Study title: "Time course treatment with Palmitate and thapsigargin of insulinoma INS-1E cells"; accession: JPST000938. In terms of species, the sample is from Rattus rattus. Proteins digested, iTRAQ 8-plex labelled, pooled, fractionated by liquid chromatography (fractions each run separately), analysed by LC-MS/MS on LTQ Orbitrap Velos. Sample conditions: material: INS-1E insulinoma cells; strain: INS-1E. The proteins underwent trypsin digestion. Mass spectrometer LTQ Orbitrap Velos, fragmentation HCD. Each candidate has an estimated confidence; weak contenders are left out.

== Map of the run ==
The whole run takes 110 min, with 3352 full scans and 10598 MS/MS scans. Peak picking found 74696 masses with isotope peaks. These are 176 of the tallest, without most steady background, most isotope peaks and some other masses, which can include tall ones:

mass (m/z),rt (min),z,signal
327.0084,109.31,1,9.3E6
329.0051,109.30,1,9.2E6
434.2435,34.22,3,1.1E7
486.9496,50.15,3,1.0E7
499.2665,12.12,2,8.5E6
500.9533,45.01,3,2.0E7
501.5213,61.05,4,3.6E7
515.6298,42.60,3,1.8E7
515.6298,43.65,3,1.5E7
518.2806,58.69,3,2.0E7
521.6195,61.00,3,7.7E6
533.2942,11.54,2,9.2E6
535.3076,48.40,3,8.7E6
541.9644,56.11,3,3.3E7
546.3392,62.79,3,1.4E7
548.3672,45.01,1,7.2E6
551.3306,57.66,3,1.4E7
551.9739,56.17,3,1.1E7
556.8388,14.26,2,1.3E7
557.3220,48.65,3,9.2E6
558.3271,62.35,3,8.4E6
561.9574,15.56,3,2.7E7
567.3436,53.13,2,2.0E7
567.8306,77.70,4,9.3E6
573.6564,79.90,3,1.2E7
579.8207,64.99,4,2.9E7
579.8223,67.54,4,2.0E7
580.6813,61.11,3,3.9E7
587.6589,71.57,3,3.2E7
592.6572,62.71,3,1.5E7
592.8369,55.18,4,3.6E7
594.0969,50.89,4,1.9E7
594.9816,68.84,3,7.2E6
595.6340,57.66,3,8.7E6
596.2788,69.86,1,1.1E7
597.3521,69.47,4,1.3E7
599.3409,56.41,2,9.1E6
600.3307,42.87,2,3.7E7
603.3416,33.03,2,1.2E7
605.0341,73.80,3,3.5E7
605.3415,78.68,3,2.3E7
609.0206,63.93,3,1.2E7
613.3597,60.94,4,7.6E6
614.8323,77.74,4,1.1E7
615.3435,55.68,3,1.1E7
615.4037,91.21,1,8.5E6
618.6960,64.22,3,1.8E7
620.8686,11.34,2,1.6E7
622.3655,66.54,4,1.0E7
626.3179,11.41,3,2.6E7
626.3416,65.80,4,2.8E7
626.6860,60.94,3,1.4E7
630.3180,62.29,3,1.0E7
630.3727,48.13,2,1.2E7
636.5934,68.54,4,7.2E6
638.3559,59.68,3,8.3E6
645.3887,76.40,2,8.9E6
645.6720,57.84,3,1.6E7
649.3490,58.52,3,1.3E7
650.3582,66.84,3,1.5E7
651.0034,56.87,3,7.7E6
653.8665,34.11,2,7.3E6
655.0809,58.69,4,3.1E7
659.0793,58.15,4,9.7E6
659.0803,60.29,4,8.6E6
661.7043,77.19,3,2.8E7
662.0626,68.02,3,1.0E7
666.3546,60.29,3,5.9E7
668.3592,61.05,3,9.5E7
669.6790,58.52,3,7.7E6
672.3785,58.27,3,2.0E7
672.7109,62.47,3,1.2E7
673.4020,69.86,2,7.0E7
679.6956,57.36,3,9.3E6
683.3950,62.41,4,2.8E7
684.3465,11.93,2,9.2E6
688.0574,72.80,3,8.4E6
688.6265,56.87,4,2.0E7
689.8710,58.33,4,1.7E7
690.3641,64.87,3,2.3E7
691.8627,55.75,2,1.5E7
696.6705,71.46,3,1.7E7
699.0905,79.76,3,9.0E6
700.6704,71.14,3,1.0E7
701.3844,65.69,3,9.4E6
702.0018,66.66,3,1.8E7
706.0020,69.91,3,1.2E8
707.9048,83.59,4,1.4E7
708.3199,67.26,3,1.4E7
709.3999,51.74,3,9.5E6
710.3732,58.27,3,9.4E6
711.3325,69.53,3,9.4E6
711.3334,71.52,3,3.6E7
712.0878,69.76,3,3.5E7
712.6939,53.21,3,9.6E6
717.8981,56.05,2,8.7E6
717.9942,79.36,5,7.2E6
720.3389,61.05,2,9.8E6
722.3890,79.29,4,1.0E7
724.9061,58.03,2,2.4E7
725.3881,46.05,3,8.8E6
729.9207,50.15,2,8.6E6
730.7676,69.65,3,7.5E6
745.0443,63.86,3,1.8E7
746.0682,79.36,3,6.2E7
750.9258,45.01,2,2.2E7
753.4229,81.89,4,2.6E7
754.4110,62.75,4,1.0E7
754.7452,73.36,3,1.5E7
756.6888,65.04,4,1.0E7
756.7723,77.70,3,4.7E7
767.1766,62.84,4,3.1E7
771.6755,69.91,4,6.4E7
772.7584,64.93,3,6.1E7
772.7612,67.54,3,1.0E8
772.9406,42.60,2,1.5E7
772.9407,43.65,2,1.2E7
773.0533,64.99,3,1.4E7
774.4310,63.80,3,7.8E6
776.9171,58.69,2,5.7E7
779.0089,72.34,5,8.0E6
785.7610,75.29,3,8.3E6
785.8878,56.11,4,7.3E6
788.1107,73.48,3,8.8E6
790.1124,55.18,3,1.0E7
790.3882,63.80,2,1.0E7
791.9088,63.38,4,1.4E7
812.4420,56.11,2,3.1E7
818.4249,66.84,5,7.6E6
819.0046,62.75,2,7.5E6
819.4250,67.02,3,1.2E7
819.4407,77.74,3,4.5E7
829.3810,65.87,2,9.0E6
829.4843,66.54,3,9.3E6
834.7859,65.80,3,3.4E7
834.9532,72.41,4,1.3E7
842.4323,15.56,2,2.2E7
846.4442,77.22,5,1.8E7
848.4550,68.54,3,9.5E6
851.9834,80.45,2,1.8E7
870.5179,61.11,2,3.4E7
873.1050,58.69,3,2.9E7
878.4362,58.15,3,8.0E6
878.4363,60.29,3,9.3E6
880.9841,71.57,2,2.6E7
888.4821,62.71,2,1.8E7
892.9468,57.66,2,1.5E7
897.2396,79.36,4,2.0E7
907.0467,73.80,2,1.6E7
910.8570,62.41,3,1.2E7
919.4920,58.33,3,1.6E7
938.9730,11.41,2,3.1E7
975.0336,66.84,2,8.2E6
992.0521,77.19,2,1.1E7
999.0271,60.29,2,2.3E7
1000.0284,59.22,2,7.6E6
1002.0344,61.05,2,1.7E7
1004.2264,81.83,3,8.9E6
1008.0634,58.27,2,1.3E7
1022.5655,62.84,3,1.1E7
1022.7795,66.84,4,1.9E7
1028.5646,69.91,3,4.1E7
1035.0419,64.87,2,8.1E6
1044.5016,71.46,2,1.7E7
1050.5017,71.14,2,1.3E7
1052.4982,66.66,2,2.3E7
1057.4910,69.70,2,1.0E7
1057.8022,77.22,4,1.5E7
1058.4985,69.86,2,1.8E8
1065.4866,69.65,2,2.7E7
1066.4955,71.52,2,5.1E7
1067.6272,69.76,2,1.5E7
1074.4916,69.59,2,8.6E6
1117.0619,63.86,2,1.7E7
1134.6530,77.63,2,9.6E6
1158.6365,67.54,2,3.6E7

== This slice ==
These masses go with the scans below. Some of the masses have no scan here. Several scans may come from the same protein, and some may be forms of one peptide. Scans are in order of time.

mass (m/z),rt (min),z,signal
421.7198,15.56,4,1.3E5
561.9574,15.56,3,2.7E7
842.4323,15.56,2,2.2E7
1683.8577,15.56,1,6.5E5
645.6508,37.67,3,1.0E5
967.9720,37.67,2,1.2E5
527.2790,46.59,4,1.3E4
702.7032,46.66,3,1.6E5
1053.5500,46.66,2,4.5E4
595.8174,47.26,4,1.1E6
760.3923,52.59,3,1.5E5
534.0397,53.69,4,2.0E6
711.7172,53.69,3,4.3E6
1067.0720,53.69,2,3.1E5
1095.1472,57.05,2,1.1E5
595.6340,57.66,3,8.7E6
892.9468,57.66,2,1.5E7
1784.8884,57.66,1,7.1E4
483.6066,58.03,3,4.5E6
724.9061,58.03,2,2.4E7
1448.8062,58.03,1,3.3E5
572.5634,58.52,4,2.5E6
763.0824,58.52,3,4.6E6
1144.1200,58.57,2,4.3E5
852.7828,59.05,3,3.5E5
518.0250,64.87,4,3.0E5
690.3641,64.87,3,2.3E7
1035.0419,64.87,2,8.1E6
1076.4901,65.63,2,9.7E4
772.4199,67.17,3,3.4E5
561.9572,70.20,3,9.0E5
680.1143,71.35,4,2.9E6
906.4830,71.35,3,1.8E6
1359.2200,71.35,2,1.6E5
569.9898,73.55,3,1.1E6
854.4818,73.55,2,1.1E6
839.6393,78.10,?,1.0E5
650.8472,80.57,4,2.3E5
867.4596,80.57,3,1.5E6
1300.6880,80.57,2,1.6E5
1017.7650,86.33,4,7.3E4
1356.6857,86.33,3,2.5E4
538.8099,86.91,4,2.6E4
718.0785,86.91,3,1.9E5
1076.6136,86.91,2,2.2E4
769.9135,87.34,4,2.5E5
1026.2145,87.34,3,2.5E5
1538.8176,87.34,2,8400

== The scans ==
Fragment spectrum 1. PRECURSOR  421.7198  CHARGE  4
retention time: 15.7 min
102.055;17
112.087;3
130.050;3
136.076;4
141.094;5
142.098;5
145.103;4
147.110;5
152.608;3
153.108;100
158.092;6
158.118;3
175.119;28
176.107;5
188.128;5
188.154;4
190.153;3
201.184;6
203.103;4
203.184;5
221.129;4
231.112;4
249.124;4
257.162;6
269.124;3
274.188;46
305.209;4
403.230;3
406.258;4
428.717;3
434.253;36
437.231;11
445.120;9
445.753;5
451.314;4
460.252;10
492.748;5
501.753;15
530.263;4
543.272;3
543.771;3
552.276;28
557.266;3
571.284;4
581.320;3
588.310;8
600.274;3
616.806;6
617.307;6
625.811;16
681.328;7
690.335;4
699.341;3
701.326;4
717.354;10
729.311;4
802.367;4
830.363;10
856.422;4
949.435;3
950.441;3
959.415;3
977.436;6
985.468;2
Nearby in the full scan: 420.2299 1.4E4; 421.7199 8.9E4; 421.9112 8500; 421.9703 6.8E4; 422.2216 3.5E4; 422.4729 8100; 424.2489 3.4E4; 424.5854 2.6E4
Fragment matches: y1+ +R 175.119, y2+ +V 274.188, y3+ +E 403.230, y4+ +G 460.252, y5+ +Q 588.310, y6+ +E 717.354, y7++ +R 437.231, y8++ +E 501.753, y9++ +T 552.276, y10++ +F 625.811, b1+ +(+304.21)-E 434.253, b2+ +F 581.320, y1-NH3+ 158.092, y2-NH3+ 257.162, y5-NH3+ 571.284, y6-H2O+ 699.341, y7-NH3+ 856.422, y7-NH3++ 428.717, y8-NH3+ 985.468, y8-H2O++ 492.748, y9-H2O++ 543.272, y10-H2O++ 616.806, a1+ 406.258, internal FT-CO 221.129, internal FT-H2O 231.112, internal FT 249.124, immonium E 102.055, immonium R-NH3 112.087, whole tag 305.209, y9-H2O++ 13C 543.771, y10-H2O++ 13C 617.307
Plausible peptides: {"(+304.21)-EFTEREQGEVR": "99%"}

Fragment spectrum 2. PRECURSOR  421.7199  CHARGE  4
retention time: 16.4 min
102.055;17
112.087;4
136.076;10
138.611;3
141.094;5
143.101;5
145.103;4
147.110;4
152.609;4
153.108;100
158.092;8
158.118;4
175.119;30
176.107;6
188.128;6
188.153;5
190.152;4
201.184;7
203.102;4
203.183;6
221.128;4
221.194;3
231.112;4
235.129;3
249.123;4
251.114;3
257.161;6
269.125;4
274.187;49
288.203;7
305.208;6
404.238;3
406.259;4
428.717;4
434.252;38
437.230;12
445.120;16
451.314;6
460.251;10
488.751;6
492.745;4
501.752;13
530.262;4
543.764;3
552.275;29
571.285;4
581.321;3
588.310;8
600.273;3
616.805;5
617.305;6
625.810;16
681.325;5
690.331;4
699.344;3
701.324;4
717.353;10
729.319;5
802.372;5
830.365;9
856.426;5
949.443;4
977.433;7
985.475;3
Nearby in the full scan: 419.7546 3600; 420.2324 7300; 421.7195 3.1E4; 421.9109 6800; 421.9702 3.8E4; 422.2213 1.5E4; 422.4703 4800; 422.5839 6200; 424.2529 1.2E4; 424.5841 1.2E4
Same precursor as scan 1. Recurring here: scan 1's y2+, y4+, y5+, y6+, y7++, y8++, y9++ and y10++.
Fragment matches: y1+ +R 175.119, y2+ +V 274.187, y4+ +GE 460.251, y5+ +Q 588.310, y6+ +E 717.353, y7++ +R 437.230, y8++ +E 501.752, y9++ +T 552.275, y10++ +F 625.810, b1+ +(+304.21)-E 434.252, b2+ +F 581.321, y1-NH3+ 158.092, y2-NH3+ 257.161, y5-NH3+ 571.285, y6-H2O+ 699.344, y7-NH3+ 856.426, y7-NH3++ 428.717, y8-NH3+ 985.475, y8-H2O++ 492.745, y9-NH3++ 543.764, y10-H2O++ 616.805, a1+ 406.259, internal FT-CO 221.128, internal FT-H2O 231.112, internal FT 249.123, immonium E 102.055, immonium R-NH3 112.087, whole tag 305.208, y10-H2O++ 13C 617.305
Plausible peptides: {"(+304.21)-EFTEREQGEVR": "99%"}

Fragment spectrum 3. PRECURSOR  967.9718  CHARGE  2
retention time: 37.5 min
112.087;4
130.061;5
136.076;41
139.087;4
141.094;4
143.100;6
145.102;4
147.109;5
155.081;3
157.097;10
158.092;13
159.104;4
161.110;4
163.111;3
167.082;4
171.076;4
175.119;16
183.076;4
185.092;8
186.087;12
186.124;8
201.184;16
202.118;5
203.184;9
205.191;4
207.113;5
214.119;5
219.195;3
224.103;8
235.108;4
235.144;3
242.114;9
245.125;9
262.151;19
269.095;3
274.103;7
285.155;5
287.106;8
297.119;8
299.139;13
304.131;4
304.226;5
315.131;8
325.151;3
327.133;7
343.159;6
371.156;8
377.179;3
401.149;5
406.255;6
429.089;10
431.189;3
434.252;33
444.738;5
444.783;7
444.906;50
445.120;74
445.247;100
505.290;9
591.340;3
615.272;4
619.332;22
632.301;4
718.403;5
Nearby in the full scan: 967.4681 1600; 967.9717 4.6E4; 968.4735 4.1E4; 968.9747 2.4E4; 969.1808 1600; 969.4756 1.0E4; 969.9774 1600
Fragment matches: y1+ +R 175.119, y2+ +S 262.151, y6+ 632.301, b1+ +(+304.21)-E 434.252, b2+ +A 505.290, b3+ +N 619.332, b4+ +V 718.403, y1-NH3+ 158.092, y2-NH3+ 245.125, y4-NH3+ 431.189, y6-NH3+ 615.272, a1+ 406.255, a3+ 591.340, internal PSG-H2O 224.103, internal PSG 242.114, internal SGE 274.103, internal ANV 285.155, internal TPSG 343.159, internal PSGE 371.156, internal NVY 377.179, immonium R-NH3 112.087, immonium Y 136.076
Plausible peptides: {"(+304.21)-EANVYYASTPSGESR": "99%"}

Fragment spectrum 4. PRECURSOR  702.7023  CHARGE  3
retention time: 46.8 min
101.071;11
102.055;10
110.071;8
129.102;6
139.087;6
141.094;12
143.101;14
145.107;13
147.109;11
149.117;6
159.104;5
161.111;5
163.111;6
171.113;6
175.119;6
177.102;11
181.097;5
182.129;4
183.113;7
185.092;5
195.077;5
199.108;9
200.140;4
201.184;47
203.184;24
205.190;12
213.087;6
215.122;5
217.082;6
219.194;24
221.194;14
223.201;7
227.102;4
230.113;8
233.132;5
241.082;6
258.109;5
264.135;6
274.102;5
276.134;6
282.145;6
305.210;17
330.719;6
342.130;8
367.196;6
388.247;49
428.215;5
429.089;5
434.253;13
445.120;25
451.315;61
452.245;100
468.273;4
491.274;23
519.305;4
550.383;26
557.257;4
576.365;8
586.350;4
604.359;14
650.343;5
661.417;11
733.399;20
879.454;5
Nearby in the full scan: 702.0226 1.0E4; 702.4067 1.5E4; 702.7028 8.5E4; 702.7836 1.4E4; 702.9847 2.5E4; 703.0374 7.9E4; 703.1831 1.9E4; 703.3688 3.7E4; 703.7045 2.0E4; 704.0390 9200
Fragment matches: y1+ +K(+304.21) 451.315, y2+ +V 550.383, b1+ +(+304.21)-M(+15.99) 452.245, b3+ +PT 650.343, b5+ +TQ 879.454, y3-NH3+ 661.417, b3-CH4SO+ 586.350, internal TDG 274.102, internal PTTQ 428.215, internal PTTQE 557.257, immonium Q 101.071, immonium E 102.055, whole tag 305.210
Plausible peptides: {"(+304.21)-M(+15.99)PTTQETDGFQVK(+304.21)": "90%"}

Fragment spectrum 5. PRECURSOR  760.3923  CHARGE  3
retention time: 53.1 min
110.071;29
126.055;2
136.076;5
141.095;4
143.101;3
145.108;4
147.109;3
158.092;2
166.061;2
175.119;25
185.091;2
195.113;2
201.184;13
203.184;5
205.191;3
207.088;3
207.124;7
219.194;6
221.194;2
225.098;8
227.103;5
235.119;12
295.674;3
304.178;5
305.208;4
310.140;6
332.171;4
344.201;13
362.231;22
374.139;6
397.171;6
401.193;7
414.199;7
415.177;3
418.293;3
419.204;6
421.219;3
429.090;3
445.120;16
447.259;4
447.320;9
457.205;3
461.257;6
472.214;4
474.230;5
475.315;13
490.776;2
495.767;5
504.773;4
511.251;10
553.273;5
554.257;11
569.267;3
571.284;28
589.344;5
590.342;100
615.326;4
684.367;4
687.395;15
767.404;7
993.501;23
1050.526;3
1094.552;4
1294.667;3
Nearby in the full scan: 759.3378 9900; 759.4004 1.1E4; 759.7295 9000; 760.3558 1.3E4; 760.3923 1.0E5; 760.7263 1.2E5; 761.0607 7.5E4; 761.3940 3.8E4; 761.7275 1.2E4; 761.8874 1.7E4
Fragment matches: y1+ +R 175.119, y4+ +PSD 474.230, y5+ +P 571.284, y6+ +I 684.367, b1+ +(+304.21)-G 362.231, b2+ +I 475.315, b3+ +D 590.342, b4+ +P 687.395, b6++ +PH 461.257, b7++ +S 504.773, y1-NH3+ 158.092, y4-NH3+ 457.205, y5-H2O+ 553.273, y5-NH3+ 554.257, y7-CH4SO+ 767.404, y8-NH3++ 472.214, y9-CH4SO+ 993.501, y10-CH4SO+ 1094.552, y12-CH4SO+ 1294.667, b7-H2O++ 495.767, a2+ 447.320, internal PS 185.091, internal PP 195.113, internal HS-H2O 207.088, internal PH-CO 207.124, internal HS 225.098, internal PE 227.103, internal PH 235.119, internal DPP 310.140, internal PPH 332.171, internal PEM(+15.99) 374.139, internal PPSD 397.171, internal PPHS 419.204, immonium H 110.071, whole tag 305.208
Plausible peptides: {"(+304.21)-GIDPPHSLTPEM(+15.99)IPPSDR": "99%"}

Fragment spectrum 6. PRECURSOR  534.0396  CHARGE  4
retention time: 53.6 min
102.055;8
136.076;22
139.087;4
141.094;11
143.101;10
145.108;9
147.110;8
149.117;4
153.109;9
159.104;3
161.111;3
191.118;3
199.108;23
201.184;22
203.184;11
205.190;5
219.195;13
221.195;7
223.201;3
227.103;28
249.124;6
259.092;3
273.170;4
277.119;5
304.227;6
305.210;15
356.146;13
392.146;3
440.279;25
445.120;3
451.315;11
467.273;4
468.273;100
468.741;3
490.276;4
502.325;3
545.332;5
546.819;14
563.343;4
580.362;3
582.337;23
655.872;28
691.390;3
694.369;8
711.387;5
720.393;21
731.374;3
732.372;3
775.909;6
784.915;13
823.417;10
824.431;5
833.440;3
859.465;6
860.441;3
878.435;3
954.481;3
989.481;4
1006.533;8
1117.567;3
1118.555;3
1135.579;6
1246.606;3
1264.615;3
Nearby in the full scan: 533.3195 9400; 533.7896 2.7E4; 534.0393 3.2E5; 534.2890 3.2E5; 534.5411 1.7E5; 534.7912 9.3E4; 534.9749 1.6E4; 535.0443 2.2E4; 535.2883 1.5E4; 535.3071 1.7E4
Fragment matches: y1+ +K(+304.21) 451.315, y2+ +E 580.362, y5++ +RDQ 490.276, y6++ +L 546.819, y7++ +A 582.337, y9++ +EF 720.393, y10++ +E 784.915, y11++ +P 833.440, b1+ +(+304.21)-Y 468.273, b3+ +PE 694.369, b4+ +E 823.417, y3-NH3+ 691.390, y9-H2O++ 711.387, y10-H2O++ 775.909, y11-H2O++ 824.431, a1+ 440.279, internal PE-CO 199.108, internal PE 227.103, internal EF-CO 249.124, internal EE 259.092, internal EF 277.119, internal PEE 356.146, immonium E 102.055, immonium Y 136.076, whole tag 305.210
Plausible peptides: {"(+304.21)-YPEEFALRDQEK(+304.21)": "99%"}

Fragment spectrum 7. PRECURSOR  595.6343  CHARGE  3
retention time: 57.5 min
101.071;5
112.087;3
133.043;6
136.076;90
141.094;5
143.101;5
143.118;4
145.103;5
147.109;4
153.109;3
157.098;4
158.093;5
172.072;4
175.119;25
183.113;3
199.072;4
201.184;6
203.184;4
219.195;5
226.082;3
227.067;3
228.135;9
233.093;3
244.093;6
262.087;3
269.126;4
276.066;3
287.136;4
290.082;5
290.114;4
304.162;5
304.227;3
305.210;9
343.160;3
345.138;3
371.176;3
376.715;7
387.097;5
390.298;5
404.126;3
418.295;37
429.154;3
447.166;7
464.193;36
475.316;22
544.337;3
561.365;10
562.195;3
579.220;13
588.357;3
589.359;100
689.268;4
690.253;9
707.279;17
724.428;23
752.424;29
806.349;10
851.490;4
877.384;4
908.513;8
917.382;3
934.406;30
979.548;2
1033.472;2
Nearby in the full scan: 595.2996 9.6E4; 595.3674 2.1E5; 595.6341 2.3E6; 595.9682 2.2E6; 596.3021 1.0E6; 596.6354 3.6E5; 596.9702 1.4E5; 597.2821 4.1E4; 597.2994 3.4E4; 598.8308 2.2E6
Fragment matches: y1+ +R 175.119, y2+ +E 304.162, y3+ +C(+57.02) 464.193, y4+ +D 579.220, y4++ 290.114, y5+ +Q 707.279, y6+ +V 806.349, y7+ +A 877.384, y8+ +G 934.406, y9+ +V 1033.472, b1+ +(+304.21)-L 418.295, b2+ +G 475.316, b3+ +N 589.359, b4+ +Y 752.424, b5+ +V 851.490, b6+ +G 908.513, b7+ +A 979.548, y1-NH3+ 158.093, y2-NH3+ 287.136, y3-NH3+ 447.166, y4-NH3+ 562.195, y5-H2O+ 689.268, y5-NH3+ 690.253, y5-H2O++ 345.138, y8-NH3+ 917.382, a1+ 390.298, a3+ 561.365, a4+ 724.428, internal VG 157.098, internal GN 172.072, internal VQ 228.135, internal QD 244.093, internal C(+57.02)E-CO 262.087, internal DC(+57.02) 276.066, internal C(+57.02)E 290.082, internal VQD 343.160, internal QDC(+57.02) 404.126, immonium Q 101.071, immonium R-NH3 112.087, immonium C(cam) 133.043, immonium Y 136.076, whole tag 305.210
Plausible peptides: {"(+304.21)-LGNYVGAVQDC(+57.02)ER": "99%"}

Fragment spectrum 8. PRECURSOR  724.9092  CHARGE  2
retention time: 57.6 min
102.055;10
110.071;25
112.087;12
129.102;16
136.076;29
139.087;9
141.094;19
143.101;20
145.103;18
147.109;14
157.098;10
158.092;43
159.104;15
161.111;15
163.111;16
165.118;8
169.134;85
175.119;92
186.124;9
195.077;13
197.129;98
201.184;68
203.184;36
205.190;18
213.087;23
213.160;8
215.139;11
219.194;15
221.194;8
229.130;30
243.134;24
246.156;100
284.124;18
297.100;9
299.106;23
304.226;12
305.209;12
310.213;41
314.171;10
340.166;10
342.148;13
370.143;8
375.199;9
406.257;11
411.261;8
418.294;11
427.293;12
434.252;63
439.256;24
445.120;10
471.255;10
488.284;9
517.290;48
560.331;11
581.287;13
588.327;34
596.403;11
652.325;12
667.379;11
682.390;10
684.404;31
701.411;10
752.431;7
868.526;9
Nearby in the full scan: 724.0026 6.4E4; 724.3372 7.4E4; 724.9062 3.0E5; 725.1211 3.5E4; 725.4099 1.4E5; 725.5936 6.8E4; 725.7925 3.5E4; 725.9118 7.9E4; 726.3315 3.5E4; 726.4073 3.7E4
Fragment matches: y1+ +R 175.119, y2+ +A 246.156, y3+ +E 375.199, y4+ +L 488.284, y6+ +PV 684.404, y8+ +AI 868.526, b1+ +(+304.21)-E 434.252, b2+ +M(+15.99) 581.287, b3+ +A 652.325, y1-NH3+ 158.092, y2-NH3+ 229.130, y4-NH3+ 471.255, y6-NH3+ 667.379, b2-CH4SO+ 517.290, b3-CH4SO+ 588.327, b4-CH4SO+ 701.411, a1+ 406.257, internal IPV 310.213, internal LEA 314.171, internal PVLE 439.256, immonium E 102.055, immonium R-NH3 112.087, whole tag 305.209
Plausible peptides: {"(+304.21)-EM(+15.99)AIPVLEAR": "99%"}

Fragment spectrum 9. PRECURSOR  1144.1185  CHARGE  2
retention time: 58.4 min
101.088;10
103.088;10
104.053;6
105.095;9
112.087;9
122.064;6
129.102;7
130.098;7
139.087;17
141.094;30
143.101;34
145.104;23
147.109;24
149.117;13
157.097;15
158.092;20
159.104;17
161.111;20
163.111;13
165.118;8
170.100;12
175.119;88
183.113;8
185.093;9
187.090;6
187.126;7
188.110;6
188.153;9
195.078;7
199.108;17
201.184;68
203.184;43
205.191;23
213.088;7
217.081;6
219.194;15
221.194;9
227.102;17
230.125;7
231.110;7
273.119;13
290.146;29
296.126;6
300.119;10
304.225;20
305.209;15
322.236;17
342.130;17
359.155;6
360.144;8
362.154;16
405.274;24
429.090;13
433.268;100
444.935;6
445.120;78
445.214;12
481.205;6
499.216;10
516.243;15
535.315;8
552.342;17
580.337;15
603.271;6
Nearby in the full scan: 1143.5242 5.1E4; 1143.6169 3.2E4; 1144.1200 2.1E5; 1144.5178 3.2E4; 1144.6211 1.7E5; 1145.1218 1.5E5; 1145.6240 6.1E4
Fragment matches: y1+ +R 175.119, y2+ +D 290.146, y4+ +PE 516.243, y5+ +S 603.271, b1+ +(+304.21)-Q 433.268, b2+ +F 580.337, y1-NH3+ 158.092, y2-NH3+ 273.119, y4-NH3+ 499.216, a1+ 405.274, a2+ 552.342, internal PED 342.130, internal ETE 360.144, immonium R-NH3 112.087, whole tag 305.209
Plausible peptides: {"(+304.21)-QFLSETEK(+304.21)LSPEDR": "90%"}

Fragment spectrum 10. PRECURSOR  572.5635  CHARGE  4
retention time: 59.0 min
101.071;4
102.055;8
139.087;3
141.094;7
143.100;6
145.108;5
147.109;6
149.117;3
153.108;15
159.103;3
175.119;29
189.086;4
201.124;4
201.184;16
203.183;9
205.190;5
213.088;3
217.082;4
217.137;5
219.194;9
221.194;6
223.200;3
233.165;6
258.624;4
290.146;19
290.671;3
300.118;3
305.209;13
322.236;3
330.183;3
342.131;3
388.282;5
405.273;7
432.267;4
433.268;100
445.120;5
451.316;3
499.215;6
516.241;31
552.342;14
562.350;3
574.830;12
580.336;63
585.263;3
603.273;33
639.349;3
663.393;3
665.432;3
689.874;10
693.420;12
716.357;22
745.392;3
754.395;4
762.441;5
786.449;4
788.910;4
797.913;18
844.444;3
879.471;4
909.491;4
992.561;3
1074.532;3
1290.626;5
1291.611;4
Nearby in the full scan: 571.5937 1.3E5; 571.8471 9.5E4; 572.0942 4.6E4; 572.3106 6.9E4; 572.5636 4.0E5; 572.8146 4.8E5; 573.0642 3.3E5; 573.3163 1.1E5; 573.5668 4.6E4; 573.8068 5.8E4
The same neutral mass as scan 9, at another charge. The peaks in common include scan 9's b1+, b2+, y1+, y2+, y4+ and y5+.
Fragment matches: y1+ +R 175.119, y2+ +D 290.146, y4+ +PE 516.241, y4++ 258.624, y5+ +S 603.273, y6+ +L 716.357, y7++ +K(+304.21) 574.830, y8++ +E 639.349, y9++ +T 689.874, y10++ +E 754.395, y11++ +S 797.913, b1+ +(+304.21)-Q 433.268, b2+ +F 580.336, b3+ +L 693.420, b5+ +SE 909.491, b8++ +TEK(+304.21) 786.449, y4-NH3+ 499.215, y5-H2O+ 585.263, y10-H2O++ 745.392, y11-H2O++ 788.910, b4-H2O+ 762.441, a1+ 405.273, a2+ 552.342, a3+ 665.432, internal SE-CO 189.086, internal LS 201.124, internal SE 217.082, internal PED 342.131, internal EK(+304.21) 562.350, internal TEK(+304.21) 663.393, immonium Q 101.071, immonium E 102.055, whole tag 305.209
Plausible peptides: {"(+304.21)-QFLSETEK(+304.21)LSPEDR": "99%"}

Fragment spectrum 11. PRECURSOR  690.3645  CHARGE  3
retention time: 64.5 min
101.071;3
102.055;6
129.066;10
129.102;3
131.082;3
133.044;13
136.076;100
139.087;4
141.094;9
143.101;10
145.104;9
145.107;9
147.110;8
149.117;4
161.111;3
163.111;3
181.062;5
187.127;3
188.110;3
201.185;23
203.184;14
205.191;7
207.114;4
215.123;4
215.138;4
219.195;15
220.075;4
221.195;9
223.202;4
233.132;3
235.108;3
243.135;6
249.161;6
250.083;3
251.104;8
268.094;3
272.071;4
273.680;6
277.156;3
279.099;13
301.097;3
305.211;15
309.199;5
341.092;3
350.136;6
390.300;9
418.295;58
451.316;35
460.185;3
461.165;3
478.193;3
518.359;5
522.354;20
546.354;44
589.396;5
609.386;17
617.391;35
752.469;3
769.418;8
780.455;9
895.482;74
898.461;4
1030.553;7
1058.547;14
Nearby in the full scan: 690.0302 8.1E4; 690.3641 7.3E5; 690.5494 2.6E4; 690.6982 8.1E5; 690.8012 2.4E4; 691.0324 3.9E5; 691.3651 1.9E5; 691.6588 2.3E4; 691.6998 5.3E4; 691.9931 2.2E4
Fragment matches: y1+ +K(+304.21) 451.316, y2+ +A 522.354, y3+ +S 609.386, y4+ +C(+57.02) 769.418, y5+ +E 898.461, b1+ +(+304.21)-I 418.295, b2+ +Q 546.354, b3+ +A 617.391, b4+ +Y 780.455, b5+ +D 895.482, b6+ +Y 1058.547, a1+ 390.300, a2+ 518.359, a3+ 589.396, a4+ 752.469, a6+ 1030.553, internal AY-CO 207.114, internal LE-CO 215.138, internal AY 235.108, internal LE 243.135, internal YL-CO 249.161, internal YD-CO 251.104, internal YL 277.156, internal YD 279.099, internal AYD 350.136, internal QAYD 478.193, immonium Q 101.071, immonium E 102.055, immonium C(cam) 133.044, immonium Y 136.076, whole tag 305.211
Plausible peptides: {"(+304.21)-IQAYDYLEC(+57.02)SAK(+304.21)": "99%"}

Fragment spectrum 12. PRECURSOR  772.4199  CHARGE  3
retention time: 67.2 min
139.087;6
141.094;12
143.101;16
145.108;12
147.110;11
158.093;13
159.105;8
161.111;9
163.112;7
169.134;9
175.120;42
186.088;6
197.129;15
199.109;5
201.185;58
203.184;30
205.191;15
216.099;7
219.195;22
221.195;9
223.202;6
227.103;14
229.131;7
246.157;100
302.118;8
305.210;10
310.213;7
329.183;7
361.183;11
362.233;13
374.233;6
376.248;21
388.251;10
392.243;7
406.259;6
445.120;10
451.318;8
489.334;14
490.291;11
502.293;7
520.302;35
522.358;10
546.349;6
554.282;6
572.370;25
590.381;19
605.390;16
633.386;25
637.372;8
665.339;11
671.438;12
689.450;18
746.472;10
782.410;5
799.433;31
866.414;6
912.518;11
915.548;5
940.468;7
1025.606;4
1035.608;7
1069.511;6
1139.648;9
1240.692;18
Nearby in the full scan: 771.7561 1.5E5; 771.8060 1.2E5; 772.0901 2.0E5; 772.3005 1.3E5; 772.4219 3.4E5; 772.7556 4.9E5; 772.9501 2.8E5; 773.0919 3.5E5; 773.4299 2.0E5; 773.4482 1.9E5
Fragment matches: y1+ +R 175.120, b1+ +(+304.21)-S 392.243, b4+ +SAD 665.339, b6+ +SN 866.414, y1-NH3+ 158.093, whole tag 305.210
Plausible peptides: {"(+304.21)-SSADSNLDDIC(+57.02)K(+304.21)LLR": "90%"}

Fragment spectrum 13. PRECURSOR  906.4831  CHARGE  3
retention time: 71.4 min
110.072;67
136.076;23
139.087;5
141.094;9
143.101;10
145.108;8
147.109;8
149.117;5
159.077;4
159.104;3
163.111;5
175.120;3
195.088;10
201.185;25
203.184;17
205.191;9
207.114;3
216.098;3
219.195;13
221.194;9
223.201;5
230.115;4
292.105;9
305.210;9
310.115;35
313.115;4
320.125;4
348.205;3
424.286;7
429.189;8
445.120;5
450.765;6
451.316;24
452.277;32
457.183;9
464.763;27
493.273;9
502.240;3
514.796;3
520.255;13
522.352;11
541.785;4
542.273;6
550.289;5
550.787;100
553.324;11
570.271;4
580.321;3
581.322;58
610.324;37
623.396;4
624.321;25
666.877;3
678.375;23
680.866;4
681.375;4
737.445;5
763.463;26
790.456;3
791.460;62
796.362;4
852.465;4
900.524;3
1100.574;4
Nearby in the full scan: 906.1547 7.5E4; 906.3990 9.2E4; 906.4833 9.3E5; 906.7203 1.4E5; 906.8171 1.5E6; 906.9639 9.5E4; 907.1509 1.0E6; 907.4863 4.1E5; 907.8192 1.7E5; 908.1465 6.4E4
Fragment matches: y1+ +K(+304.21) 451.316, y2+ +A 522.352, y3+ +T 623.396, y4+ +N 737.445, y5+ +D 852.465, b1+ +(+304.21)-F 452.277, b2+ +E 581.322, b3+ +P 678.375, b4+ +I 791.460, b5++ +H 464.763, b6++ +G 493.273, b7+ +D 1100.574, b7++ 550.787, b8++ +F 624.321, b9++ +L 680.866, b7-H2O++ 541.785, a1+ 424.286, a2+ 553.324, a4+ 763.463, internal TG 159.077, internal HG 195.088, internal NT 216.098, internal TGA 230.115, internal HGD 310.115, internal GDF 320.125, internal PIH 348.205, internal HGDF 457.183, internal PIHGD 520.255, immonium H 110.072, immonium Y 136.076, whole tag 305.210, b9++ 13C 681.375
Plausible peptides: {"(+304.21)-FEPIHGDFLLTGAYDNTAK(+304.21)": "99%"}

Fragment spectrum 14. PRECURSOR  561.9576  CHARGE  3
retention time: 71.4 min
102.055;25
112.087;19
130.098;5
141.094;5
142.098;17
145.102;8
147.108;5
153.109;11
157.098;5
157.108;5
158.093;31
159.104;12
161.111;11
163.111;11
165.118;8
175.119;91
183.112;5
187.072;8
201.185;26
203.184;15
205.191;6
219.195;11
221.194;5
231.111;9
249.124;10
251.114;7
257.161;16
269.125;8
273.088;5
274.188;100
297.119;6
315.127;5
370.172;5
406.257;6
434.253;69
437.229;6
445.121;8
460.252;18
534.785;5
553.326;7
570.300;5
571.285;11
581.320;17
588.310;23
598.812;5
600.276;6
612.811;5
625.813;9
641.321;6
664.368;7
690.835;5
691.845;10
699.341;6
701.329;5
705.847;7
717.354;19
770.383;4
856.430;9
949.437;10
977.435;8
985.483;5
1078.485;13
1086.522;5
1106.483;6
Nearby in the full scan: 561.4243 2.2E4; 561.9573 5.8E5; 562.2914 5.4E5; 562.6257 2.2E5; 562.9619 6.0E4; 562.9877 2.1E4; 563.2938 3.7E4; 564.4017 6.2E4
Same neutral mass as scan 2, at another charge, but 55 min later. The peaks in common include scan 2's b2+, y1+, y2+, y4+, y5+, y6+, y7++ and y10++.
Fragment matches: y1+ +R 175.119, y2+ +V 274.188, y4+ +GE 460.252, y5+ +Q 588.310, y6+ +E 717.354, y7++ +R 437.229, y10++ +FTE 625.813, b1+ +(+304.21)-E 434.253, b2+ +F 581.320, b7++ 612.811, b8++ +G 641.321, b9++ +E 705.847, y1-H2O+ 157.108, y1-NH3+ 158.093, y2-NH3+ 257.161, y5-H2O+ 570.300, y5-NH3+ 571.285, y6-H2O+ 699.341, y7-NH3+ 856.430, y8-NH3+ 985.483, y9-NH3+ 1086.522, b3-H2O+ 664.368, a1+ 406.257, a2+ 553.326, internal GE 187.072, internal FT-H2O 231.111, internal FT 249.124, internal EQG-H2O 297.119, internal EQG 315.127, immonium E 102.055, immonium R-NH3 112.087
Plausible peptides: {"(+304.21)-EFTEREQGEVR": "99%"}

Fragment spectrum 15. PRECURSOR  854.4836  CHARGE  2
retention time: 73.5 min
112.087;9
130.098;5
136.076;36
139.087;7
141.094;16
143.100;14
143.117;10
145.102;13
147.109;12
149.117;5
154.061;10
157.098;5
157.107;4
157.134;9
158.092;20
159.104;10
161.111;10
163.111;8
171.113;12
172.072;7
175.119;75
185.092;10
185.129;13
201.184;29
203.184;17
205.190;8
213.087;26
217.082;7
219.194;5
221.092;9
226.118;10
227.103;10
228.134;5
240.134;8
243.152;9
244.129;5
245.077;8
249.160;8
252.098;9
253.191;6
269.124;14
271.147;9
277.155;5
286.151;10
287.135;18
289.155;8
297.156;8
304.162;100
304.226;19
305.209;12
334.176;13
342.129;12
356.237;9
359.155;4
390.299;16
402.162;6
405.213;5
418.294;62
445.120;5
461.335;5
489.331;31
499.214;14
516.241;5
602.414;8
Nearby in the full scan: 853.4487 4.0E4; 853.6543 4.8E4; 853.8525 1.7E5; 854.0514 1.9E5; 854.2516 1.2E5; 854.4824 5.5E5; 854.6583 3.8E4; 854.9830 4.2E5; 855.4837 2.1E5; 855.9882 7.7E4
Fragment matches: y1+ +R 175.119, y2+ +E 304.162, y4+ +PD 516.241, b1+ +(+304.21)-L 418.294, b2+ +A 489.331, b3+ +L 602.414, y1-H2O+ 157.107, y1-NH3+ 158.092, y2-H2O+ 286.151, y2-NH3+ 287.135, y3-NH3+ 402.162, y4-NH3+ 499.214, a1+ 390.299, a2+ 461.335, internal GL-CO 143.117, internal AL-CO 157.134, internal GL 171.113, internal PD-CO 185.092, internal AL 185.129, internal PD 213.087, internal DE-CO 217.082, internal YG 221.092, internal GLG 228.134, internal DE 245.077, internal LY-CO 249.160, internal LY 277.155, internal LYG 334.176, internal PDE 342.129, internal ALYG 405.213, immonium R-NH3 112.087, immonium Y 136.076, whole tag 305.209
Plausible peptides: {"(+304.21)-LALYGLGSIPDER": "99%"}

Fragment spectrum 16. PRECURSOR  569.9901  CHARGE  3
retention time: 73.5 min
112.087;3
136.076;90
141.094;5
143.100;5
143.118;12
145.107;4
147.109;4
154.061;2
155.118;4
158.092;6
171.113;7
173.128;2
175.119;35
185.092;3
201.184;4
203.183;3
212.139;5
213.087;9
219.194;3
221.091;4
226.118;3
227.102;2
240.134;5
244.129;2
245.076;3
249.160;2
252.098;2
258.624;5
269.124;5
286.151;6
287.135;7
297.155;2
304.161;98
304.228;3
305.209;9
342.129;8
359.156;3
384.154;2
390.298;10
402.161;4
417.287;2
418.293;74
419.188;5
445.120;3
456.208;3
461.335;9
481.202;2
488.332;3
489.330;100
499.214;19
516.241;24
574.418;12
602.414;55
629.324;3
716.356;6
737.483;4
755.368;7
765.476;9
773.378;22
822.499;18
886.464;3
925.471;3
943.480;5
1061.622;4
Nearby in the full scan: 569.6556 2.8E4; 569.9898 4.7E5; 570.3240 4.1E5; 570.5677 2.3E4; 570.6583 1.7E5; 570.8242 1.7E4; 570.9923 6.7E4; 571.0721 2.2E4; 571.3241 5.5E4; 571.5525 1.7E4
Same neutral mass as scan 15, in a different charge state and at about the same time. Recurring here: that scan's b1+, b2+, b3+, y1+, y2+ and y4+.
Fragment matches: y1+ +R 175.119, y2+ +E 304.161, y3+ +D 419.188, y4+ +P 516.241, y4++ 258.624, y5+ +I 629.324, y6+ +S 716.356, y7+ +G 773.378, y8+ +L 886.464, y9+ +G 943.480, b1+ +(+304.21)-L 418.293, b2+ +A 489.330, b3+ +L 602.414, b4+ +Y 765.476, b5+ +G 822.499, y1-NH3+ 158.092, y2-H2O+ 286.151, y2-NH3+ 287.135, y3-NH3+ 402.161, y4-NH3+ 499.214, y7-H2O+ 755.368, y9-H2O+ 925.471, b8-H2O+ 1061.622, a1+ 390.298, a2+ 461.335, a3+ 574.418, a4+ 737.483, internal GL-CO 143.118, internal GL 171.113, internal PD-CO 185.092, internal PD 213.087, internal YG 221.091, internal DE 245.076, internal PDE 342.129, immonium R-NH3 112.087, immonium Y 136.076, whole tag 305.209
Plausible peptides: {"(+304.21)-LALYGLGSIPDER": "99%"}

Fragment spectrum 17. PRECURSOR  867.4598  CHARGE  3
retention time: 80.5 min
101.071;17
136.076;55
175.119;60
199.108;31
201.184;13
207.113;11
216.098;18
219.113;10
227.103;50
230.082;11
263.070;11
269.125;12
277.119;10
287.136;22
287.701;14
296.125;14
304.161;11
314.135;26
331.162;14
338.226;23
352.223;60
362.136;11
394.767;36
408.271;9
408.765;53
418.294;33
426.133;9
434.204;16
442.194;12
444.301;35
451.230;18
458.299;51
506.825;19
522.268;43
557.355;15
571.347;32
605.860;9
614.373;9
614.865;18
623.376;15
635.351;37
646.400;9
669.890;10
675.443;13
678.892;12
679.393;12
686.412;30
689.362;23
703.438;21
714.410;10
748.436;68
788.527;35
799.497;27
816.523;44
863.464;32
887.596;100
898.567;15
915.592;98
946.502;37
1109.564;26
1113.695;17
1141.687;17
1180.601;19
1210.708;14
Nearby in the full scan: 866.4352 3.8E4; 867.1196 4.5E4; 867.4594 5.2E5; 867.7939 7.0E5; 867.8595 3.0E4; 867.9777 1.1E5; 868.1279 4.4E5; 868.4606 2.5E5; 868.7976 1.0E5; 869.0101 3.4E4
Fragment matches: y1+ +R 175.119, y2+ +E 304.161, y3+ +F 451.230, y4+ +A 522.268, y5+ +L 635.351, y6+ +L 748.436, y7+ +D 863.464, b1+ +(+304.21)-I 418.294, b2++ +R 287.701, b3+ +E 703.438, b3++ 352.223, b4+ +L 816.523, b4++ 408.765, b5+ +V 915.592, b5++ 458.299, b6++ +P 506.825, b7+ +E 1141.687, b7++ 571.347, b8++ +S 614.865, b9++ +Q 678.892, b10++ +A 714.410, y2-NH3+ 287.136, y3-NH3+ 434.204, y8-CH4SO+ 946.502, y9-CH4SO+ 1109.564, y10-CH4SO+ 1180.601, b3-NH3+ 686.412, b4-NH3+ 799.497, b5-NH3+ 898.567, b8-H2O+ 1210.708, b8-H2O++ 605.860, b9-H2O++ 669.890, a3+ 675.443, a4+ 788.527, a5+ 887.596, a7+ 1113.695, internal PE-CO 199.108, internal SQ 216.098, internal AF 219.113, internal PE 227.103, internal M(+15.99)D 263.070, internal FE 277.119, internal PES-H2O 296.125, internal PES 314.135, internal YM(+15.99)D 426.133, internal PESQ 442.194, immonium Q 101.071, immonium Y 136.076, b9++ 13C 679.393
Plausible peptides: {"(+304.21)-IRELVPESQAYM(+15.99)DLLAFER": "99%"}

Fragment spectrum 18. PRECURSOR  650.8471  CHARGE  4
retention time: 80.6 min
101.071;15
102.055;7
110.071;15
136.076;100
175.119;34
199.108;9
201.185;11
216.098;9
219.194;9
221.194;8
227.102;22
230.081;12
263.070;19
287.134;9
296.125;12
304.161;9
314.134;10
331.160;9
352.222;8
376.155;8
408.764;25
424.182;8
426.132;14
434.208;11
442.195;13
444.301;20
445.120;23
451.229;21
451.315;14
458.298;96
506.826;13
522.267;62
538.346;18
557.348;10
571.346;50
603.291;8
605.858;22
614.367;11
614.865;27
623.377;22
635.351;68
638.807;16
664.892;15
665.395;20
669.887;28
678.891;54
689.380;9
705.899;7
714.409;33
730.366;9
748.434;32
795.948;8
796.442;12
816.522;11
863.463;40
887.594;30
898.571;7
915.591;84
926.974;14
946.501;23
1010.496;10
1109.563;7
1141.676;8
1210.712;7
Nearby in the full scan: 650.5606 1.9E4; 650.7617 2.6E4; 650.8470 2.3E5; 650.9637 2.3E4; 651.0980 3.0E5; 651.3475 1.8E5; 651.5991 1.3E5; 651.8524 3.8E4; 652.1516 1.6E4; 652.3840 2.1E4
Same neutral mass as scan 17, at another charge and at about the same time. Shared peaks include scan 17's b10++, y1+, y2+, y3+, y4+, y5+, y6+ and y7+.
Fragment matches: y1+ +R 175.119, y2+ +E 304.161, y3+ +F 451.229, y4+ +A 522.267, y5+ +L 635.351, y6+ +L 748.434, y7+ +D 863.463, y8+ +M(+15.99) 1010.496, b3++ +(+304.21)-IRE 352.222, b4+ +L 816.522, b4++ 408.764, b5+ +V 915.591, b5++ 458.298, b6++ +P 506.826, b7+ +E 1141.676, b7++ 571.346, b8++ +S 614.865, b9++ +Q 678.891, b10++ +A 714.409, b11++ +Y 795.948, b13++ +M(+15.99)D 926.974, y2-NH3+ 287.134, y8-CH4SO+ 946.501, y9-CH4SO+ 1109.563, b5-NH3+ 898.571, b8-H2O+ 1210.712, b8-H2O++ 605.858, b9-H2O++ 669.887, b10-NH3++ 705.899, a5+ 887.594, internal PE-CO 199.108, internal SQ 216.098, internal PE 227.102, internal M(+15.99)D 263.070, internal PES-H2O 296.125, internal PES 314.134, internal M(+15.99)DL 376.155, internal YM(+15.99)D 426.132, internal PESQ 442.195, immonium Q 101.071, immonium E 102.055, immonium Y 136.076, b11++ 13C 796.442
Plausible peptides: {"(+304.21)-IRELVPESQAYM(+15.99)DLLAFER": "99%"}

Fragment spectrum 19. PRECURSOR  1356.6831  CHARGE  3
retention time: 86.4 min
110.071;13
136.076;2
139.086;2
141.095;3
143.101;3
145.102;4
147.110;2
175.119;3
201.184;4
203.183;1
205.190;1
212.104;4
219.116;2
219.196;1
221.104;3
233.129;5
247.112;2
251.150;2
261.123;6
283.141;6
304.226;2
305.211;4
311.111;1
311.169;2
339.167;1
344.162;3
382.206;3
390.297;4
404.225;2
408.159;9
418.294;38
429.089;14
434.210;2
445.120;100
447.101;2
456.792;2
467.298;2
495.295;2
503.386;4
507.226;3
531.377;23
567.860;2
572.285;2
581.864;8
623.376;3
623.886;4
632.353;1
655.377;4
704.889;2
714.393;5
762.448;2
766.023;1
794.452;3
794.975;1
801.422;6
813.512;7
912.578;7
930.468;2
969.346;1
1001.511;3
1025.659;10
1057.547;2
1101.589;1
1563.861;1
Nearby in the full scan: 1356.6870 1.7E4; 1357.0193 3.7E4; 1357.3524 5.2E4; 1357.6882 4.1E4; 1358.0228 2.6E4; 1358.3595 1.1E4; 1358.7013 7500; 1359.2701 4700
Fragment matches: y1+ +R 175.119, y3+ +TQ 404.225, y6+ +PNV 714.393, y7+ +S 801.422, y8+ +E 930.468, y9+ +A 1001.511, b1+ +(+304.21)-L 418.294, b2+ +L 531.377, b5+ +PGQ 813.512, b6+ +V 912.578, b7+ +L 1025.659, b8++ +H 581.864, b9++ +M(+15.99) 655.377, a1+ 390.297, a2+ 503.386, internal PGQ 283.141, internal PNV 311.169, internal PGQV 382.206, internal PYM(+15.99) 408.159, internal PGQVL 495.295, internal PYM(+15.99)V 507.226, internal PGQVLH 632.353, immonium H 110.071, immonium Y 136.076, whole tag 305.211
Plausible peptides: {"(+304.21)-LLPGQVLHM(+15.99)VNELYPYM(+15.99)VEFEEVAESPNVTQR": "90%"}

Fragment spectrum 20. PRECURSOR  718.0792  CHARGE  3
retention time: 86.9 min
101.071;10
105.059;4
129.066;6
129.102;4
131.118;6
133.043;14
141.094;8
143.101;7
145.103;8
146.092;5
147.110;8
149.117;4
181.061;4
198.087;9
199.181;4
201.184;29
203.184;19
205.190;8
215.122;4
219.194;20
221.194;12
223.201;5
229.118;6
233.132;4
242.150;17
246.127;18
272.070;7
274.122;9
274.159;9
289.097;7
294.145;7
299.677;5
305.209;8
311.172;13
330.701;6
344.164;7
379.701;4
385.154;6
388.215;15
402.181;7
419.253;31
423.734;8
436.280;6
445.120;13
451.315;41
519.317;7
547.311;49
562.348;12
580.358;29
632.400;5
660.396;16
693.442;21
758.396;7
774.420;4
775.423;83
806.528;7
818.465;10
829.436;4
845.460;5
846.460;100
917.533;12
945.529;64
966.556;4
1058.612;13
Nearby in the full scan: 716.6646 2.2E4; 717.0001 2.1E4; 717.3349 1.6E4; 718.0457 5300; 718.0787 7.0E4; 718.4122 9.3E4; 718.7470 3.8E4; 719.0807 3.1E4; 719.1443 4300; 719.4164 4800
Fragment matches: y1+ +K(+304.21) 451.315, y2+ +E 580.358, y3+ +L 693.442, y4+ +L 806.528, y5+ +C(+57.02) 966.556, b1+ +(+304.21)-N 419.253, b2+ +Q 547.311, b3+ +L 660.396, b4+ +D 775.423, b5+ +A 846.460, b6+ +V 945.529, b7+ +L 1058.612, y2-H2O+ 562.348, b4-NH3+ 758.396, b5-NH3+ 829.436, a2+ 519.317, a3+ 632.400, a5+ 818.465, a6+ 917.533, internal LD 229.118, internal QL 242.150, internal C(+57.02)L-CO 246.127, internal C(+57.02)L 274.122, internal QC(+57.02) 289.097, internal LQC(+57.02) 402.181, immonium Q 101.071, immonium C(cam) 133.043, whole tag 305.209
Plausible peptides: {"(+304.21)-NQLDAVLQC(+57.02)LLEK(+304.21)": "99%"}

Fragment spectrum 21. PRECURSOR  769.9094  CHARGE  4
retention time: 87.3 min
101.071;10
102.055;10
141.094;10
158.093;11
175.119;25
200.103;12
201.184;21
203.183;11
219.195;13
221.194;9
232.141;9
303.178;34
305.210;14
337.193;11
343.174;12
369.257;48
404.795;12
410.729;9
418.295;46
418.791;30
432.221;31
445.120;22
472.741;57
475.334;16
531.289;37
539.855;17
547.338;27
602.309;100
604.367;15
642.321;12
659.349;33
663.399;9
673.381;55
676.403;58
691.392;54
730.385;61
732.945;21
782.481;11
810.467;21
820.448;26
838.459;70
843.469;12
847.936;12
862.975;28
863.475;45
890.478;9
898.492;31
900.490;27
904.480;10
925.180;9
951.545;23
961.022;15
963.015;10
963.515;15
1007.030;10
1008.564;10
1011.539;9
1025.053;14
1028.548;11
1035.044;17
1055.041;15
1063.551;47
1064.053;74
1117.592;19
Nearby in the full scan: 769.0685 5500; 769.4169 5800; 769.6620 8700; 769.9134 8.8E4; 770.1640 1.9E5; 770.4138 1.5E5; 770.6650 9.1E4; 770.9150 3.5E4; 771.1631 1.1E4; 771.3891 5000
Fragment matches: y1+ +R 175.119, y2+ +G 232.141, y3+ +A 303.178, y4+ +E 432.221, y5+ +V 531.289, y6+ +Q 659.349, y7+ +A 730.385, y8+ +L 843.469, y9+ +G 900.490, y10+ +Q 1028.548, y16++ 862.975, y17++ +A 898.492, y18++ +E 963.015, y20++ +GS 1035.044, y21++ +G 1063.551, b1+ +(+304.21)-L 418.295, b2+ +E 547.338, b3+ +G 604.367, b4+ +S 691.392, b5+ +F 838.459, b6+ +L 951.545, b7+ +G 1008.564, b14++ 847.936, b15++ +L 904.480, b16++ +L 961.022, b17++ +Q 1025.053, b19++ +QG 1117.592, y1-NH3+ 158.093, y21-NH3++ 1055.041, b4-H2O+ 673.381, b5-H2O+ 820.448, a4+ 663.399, a5+ 810.467, internal AQ 200.103, internal GER 343.174, immonium Q 101.071, immonium E 102.055, whole tag 305.210, y16++ 13C 863.475, y18++ 13C 963.515, y21++ 13C 1064.053
Plausible peptides: {"(+304.21)-LEGSFLGGSEAGERLLQQGLAQVEAGR": "99%"}

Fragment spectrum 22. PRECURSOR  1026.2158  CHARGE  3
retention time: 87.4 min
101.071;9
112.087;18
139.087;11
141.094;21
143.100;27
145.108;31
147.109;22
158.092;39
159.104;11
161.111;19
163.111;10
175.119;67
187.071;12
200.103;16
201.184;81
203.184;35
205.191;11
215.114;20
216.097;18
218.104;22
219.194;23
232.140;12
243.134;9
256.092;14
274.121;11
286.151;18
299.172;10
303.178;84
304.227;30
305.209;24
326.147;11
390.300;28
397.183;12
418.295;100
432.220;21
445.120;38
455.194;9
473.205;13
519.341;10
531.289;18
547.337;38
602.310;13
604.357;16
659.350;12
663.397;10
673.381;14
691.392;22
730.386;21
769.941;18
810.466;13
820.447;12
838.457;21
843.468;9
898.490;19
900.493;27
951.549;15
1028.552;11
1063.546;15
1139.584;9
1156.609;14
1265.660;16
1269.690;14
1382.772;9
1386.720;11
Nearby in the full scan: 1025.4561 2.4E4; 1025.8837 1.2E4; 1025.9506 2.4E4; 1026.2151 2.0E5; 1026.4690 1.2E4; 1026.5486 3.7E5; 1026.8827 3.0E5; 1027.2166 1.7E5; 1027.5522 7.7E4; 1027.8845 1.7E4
The same neutral mass as scan 21, at another charge and at about the same time. Shared peaks include scan 21's y5+, y6+, y7+, y8+, y9+, y10+, y17++ and y21++.
Fragment matches: y1+ +R 175.119, y2+ +G 232.140, y3+ +A 303.178, y4+ +E 432.220, y5+ +V 531.289, y6+ +Q 659.350, y7+ +A 730.386, y8+ +L 843.468, y9+ +G 900.493, y10+ +Q 1028.552, y11+ +Q 1156.609, y12+ +L 1269.690, y13+ +L 1382.772, y14++ +R 769.941, y17++ +AGE 898.490, y21++ 1063.546, y25++ 1265.660, b1+ +(+304.21)-L 418.295, b2+ +E 547.337, b3+ +G 604.357, b4+ +S 691.392, b5+ +F 838.457, b6+ +L 951.549, y1-NH3+ 158.092, y2-NH3+ 215.114, y3-NH3+ 286.151, y11-NH3+ 1139.584, b4-H2O+ 673.381, b5-H2O+ 820.447, a1+ 390.300, a2+ 519.341, a4+ 663.397, a5+ 810.466, internal EG 187.071, internal AQ 200.103, internal QGL 299.172, immonium Q 101.071, immonium R-NH3 112.087, whole tag 305.209
Plausible peptides: {"(+304.21)-LEGSFLGGSEAGERLLQQGLAQVEAGR": "99%"}

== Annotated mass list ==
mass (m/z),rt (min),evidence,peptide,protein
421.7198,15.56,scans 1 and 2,(+304.21)-EFTEREQGEVR,Uchl1
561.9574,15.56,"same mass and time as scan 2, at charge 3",(+304.21)-EFTEREQGEVR,Uchl1
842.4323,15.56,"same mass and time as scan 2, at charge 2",(+304.21)-EFTEREQGEVR,Uchl1
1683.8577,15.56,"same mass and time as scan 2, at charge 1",(+304.21)-EFTEREQGEVR,Uchl1
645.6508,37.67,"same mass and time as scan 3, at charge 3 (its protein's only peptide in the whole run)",(+304.21)-EANVYYASTPSGESR,Riok1 (rests on one peptide)
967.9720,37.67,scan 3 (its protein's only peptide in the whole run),(+304.21)-EANVYYASTPSGESR,Riok1 (rests on one peptide)
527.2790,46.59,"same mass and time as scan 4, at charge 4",(+304.21)-M(+15.99)PTTQETDGFQVK(+304.21),Smarcd2
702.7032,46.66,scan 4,(+304.21)-M(+15.99)PTTQETDGFQVK(+304.21),Smarcd2
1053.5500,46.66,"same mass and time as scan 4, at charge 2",(+304.21)-M(+15.99)PTTQETDGFQVK(+304.21),Smarcd2
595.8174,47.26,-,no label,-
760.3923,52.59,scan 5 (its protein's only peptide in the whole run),(+304.21)-GIDPPHSLTPEM(+15.99)IPPSDR,Eps15 (rests on one peptide)
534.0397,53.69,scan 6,(+304.21)-YPEEFALRDQEK(+304.21),Pfkfb2
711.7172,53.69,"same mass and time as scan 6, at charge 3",(+304.21)-YPEEFALRDQEK(+304.21),Pfkfb2
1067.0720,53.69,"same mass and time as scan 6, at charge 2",(+304.21)-YPEEFALRDQEK(+304.21),Pfkfb2
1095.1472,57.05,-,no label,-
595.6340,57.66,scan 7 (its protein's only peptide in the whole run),(+304.21)-LGNYVGAVQDC(+57.02)ER,Sgta (rests on one peptide)
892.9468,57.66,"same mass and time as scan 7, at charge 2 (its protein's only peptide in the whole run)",(+304.21)-LGNYVGAVQDC(+57.02)ER,Sgta (rests on one peptide)
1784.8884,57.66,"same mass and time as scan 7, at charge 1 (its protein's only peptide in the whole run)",(+304.21)-LGNYVGAVQDC(+57.02)ER,Sgta (rests on one peptide)
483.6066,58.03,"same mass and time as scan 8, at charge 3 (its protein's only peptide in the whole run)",(+304.21)-EM(+15.99)AIPVLEAR,Aldh18a1 (rests on one peptide)
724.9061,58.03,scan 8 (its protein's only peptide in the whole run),(+304.21)-EM(+15.99)AIPVLEAR,Aldh18a1 (rests on one peptide)
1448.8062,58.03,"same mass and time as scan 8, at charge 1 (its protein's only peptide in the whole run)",(+304.21)-EM(+15.99)AIPVLEAR,Aldh18a1 (rests on one peptide)
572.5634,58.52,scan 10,(+304.21)-QFLSETEK(+304.21)LSPEDR,Uchl1
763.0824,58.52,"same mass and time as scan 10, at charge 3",(+304.21)-QFLSETEK(+304.21)LSPEDR,Uchl1
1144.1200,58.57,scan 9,(+304.21)-QFLSETEK(+304.21)LSPEDR,Uchl1
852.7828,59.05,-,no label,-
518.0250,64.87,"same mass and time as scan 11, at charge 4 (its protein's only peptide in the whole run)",(+304.21)-IQAYDYLEC(+57.02)SAK(+304.21),Rhob (rests on one peptide)
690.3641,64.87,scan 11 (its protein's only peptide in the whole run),(+304.21)-IQAYDYLEC(+57.02)SAK(+304.21),Rhob (rests on one peptide)
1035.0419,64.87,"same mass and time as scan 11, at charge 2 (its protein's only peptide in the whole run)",(+304.21)-IQAYDYLEC(+57.02)SAK(+304.21),Rhob (rests on one peptide)
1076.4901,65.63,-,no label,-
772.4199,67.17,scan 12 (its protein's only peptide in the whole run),(+304.21)-SSADSNLDDIC(+57.02)K(+304.21)LLR,Washc5 (rests on one peptide)
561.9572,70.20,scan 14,(+304.21)-EFTEREQGEVR,Uchl1
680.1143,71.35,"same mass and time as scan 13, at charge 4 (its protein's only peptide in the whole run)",(+304.21)-FEPIHGDFLLTGAYDNTAK(+304.21),Prpf4 (rests on one peptide)
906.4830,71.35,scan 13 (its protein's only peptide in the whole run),(+304.21)-FEPIHGDFLLTGAYDNTAK(+304.21),Prpf4 (rests on one peptide)
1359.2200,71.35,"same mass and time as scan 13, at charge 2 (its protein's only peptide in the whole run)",(+304.21)-FEPIHGDFLLTGAYDNTAK(+304.21),Prpf4 (rests on one peptide)
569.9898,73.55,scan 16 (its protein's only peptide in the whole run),(+304.21)-LALYGLGSIPDER,Mre11 (rests on one peptide)
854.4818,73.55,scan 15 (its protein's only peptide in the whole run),(+304.21)-LALYGLGSIPDER,Mre11 (rests on one peptide)
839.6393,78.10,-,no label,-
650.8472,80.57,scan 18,(+304.21)-IRELVPESQAYM(+15.99)DLLAFER,Smarcd2
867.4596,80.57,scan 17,(+304.21)-IRELVPESQAYM(+15.99)DLLAFER,Smarcd2
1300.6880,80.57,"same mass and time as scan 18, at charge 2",(+304.21)-IRELVPESQAYM(+15.99)DLLAFER,Smarcd2
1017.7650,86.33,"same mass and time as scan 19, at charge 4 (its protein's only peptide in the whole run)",(+304.21)-LLPGQVLHM(+15.99)VNELYPYM(+15.99)VEFEEVAESPNVTQR,Aptx (rests on one peptide)
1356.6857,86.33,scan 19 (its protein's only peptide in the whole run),(+304.21)-LLPGQVLHM(+15.99)VNELYPYM(+15.99)VEFEEVAESPNVTQR,Aptx (rests on one peptide)
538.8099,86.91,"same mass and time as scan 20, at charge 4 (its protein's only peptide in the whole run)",(+304.21)-NQLDAVLQC(+57.02)LLEK(+304.21),Lin37 (rests on one peptide)
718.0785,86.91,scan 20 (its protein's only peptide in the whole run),(+304.21)-NQLDAVLQC(+57.02)LLEK(+304.21),Lin37 (rests on one peptide)
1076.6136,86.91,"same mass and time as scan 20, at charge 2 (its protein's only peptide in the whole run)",(+304.21)-NQLDAVLQC(+57.02)LLEK(+304.21),Lin37 (rests on one peptide)
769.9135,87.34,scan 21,(+304.21)-LEGSFLGGSEAGERLLQQGLAQVEAGR,Vgf
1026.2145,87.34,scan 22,(+304.21)-LEGSFLGGSEAGERLLQQGLAQVEAGR,Vgf
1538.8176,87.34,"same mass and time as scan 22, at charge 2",(+304.21)-LEGSFLGGSEAGERLLQQGLAQVEAGR,Vgf

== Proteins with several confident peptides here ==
- Scans 1, 2, 9, 10 and 14: 2 peptides of Ubiquitin carboxyl-terminal hydrolase isozyme L1 (Uchl1, Q00981, Rattus norvegicus). These scans cover residues 116-129 and 203-213 of its 223 residues.
- Scans 4, 17 and 18: 2 peptides of SWI/SNF-related matrix-associated actin-dependent regulator of chromatin subfamily D member 2 (Smarcd2, O54772, Rattus norvegicus). These scans cover residues 149-167 and 277-289 of its 531 residues.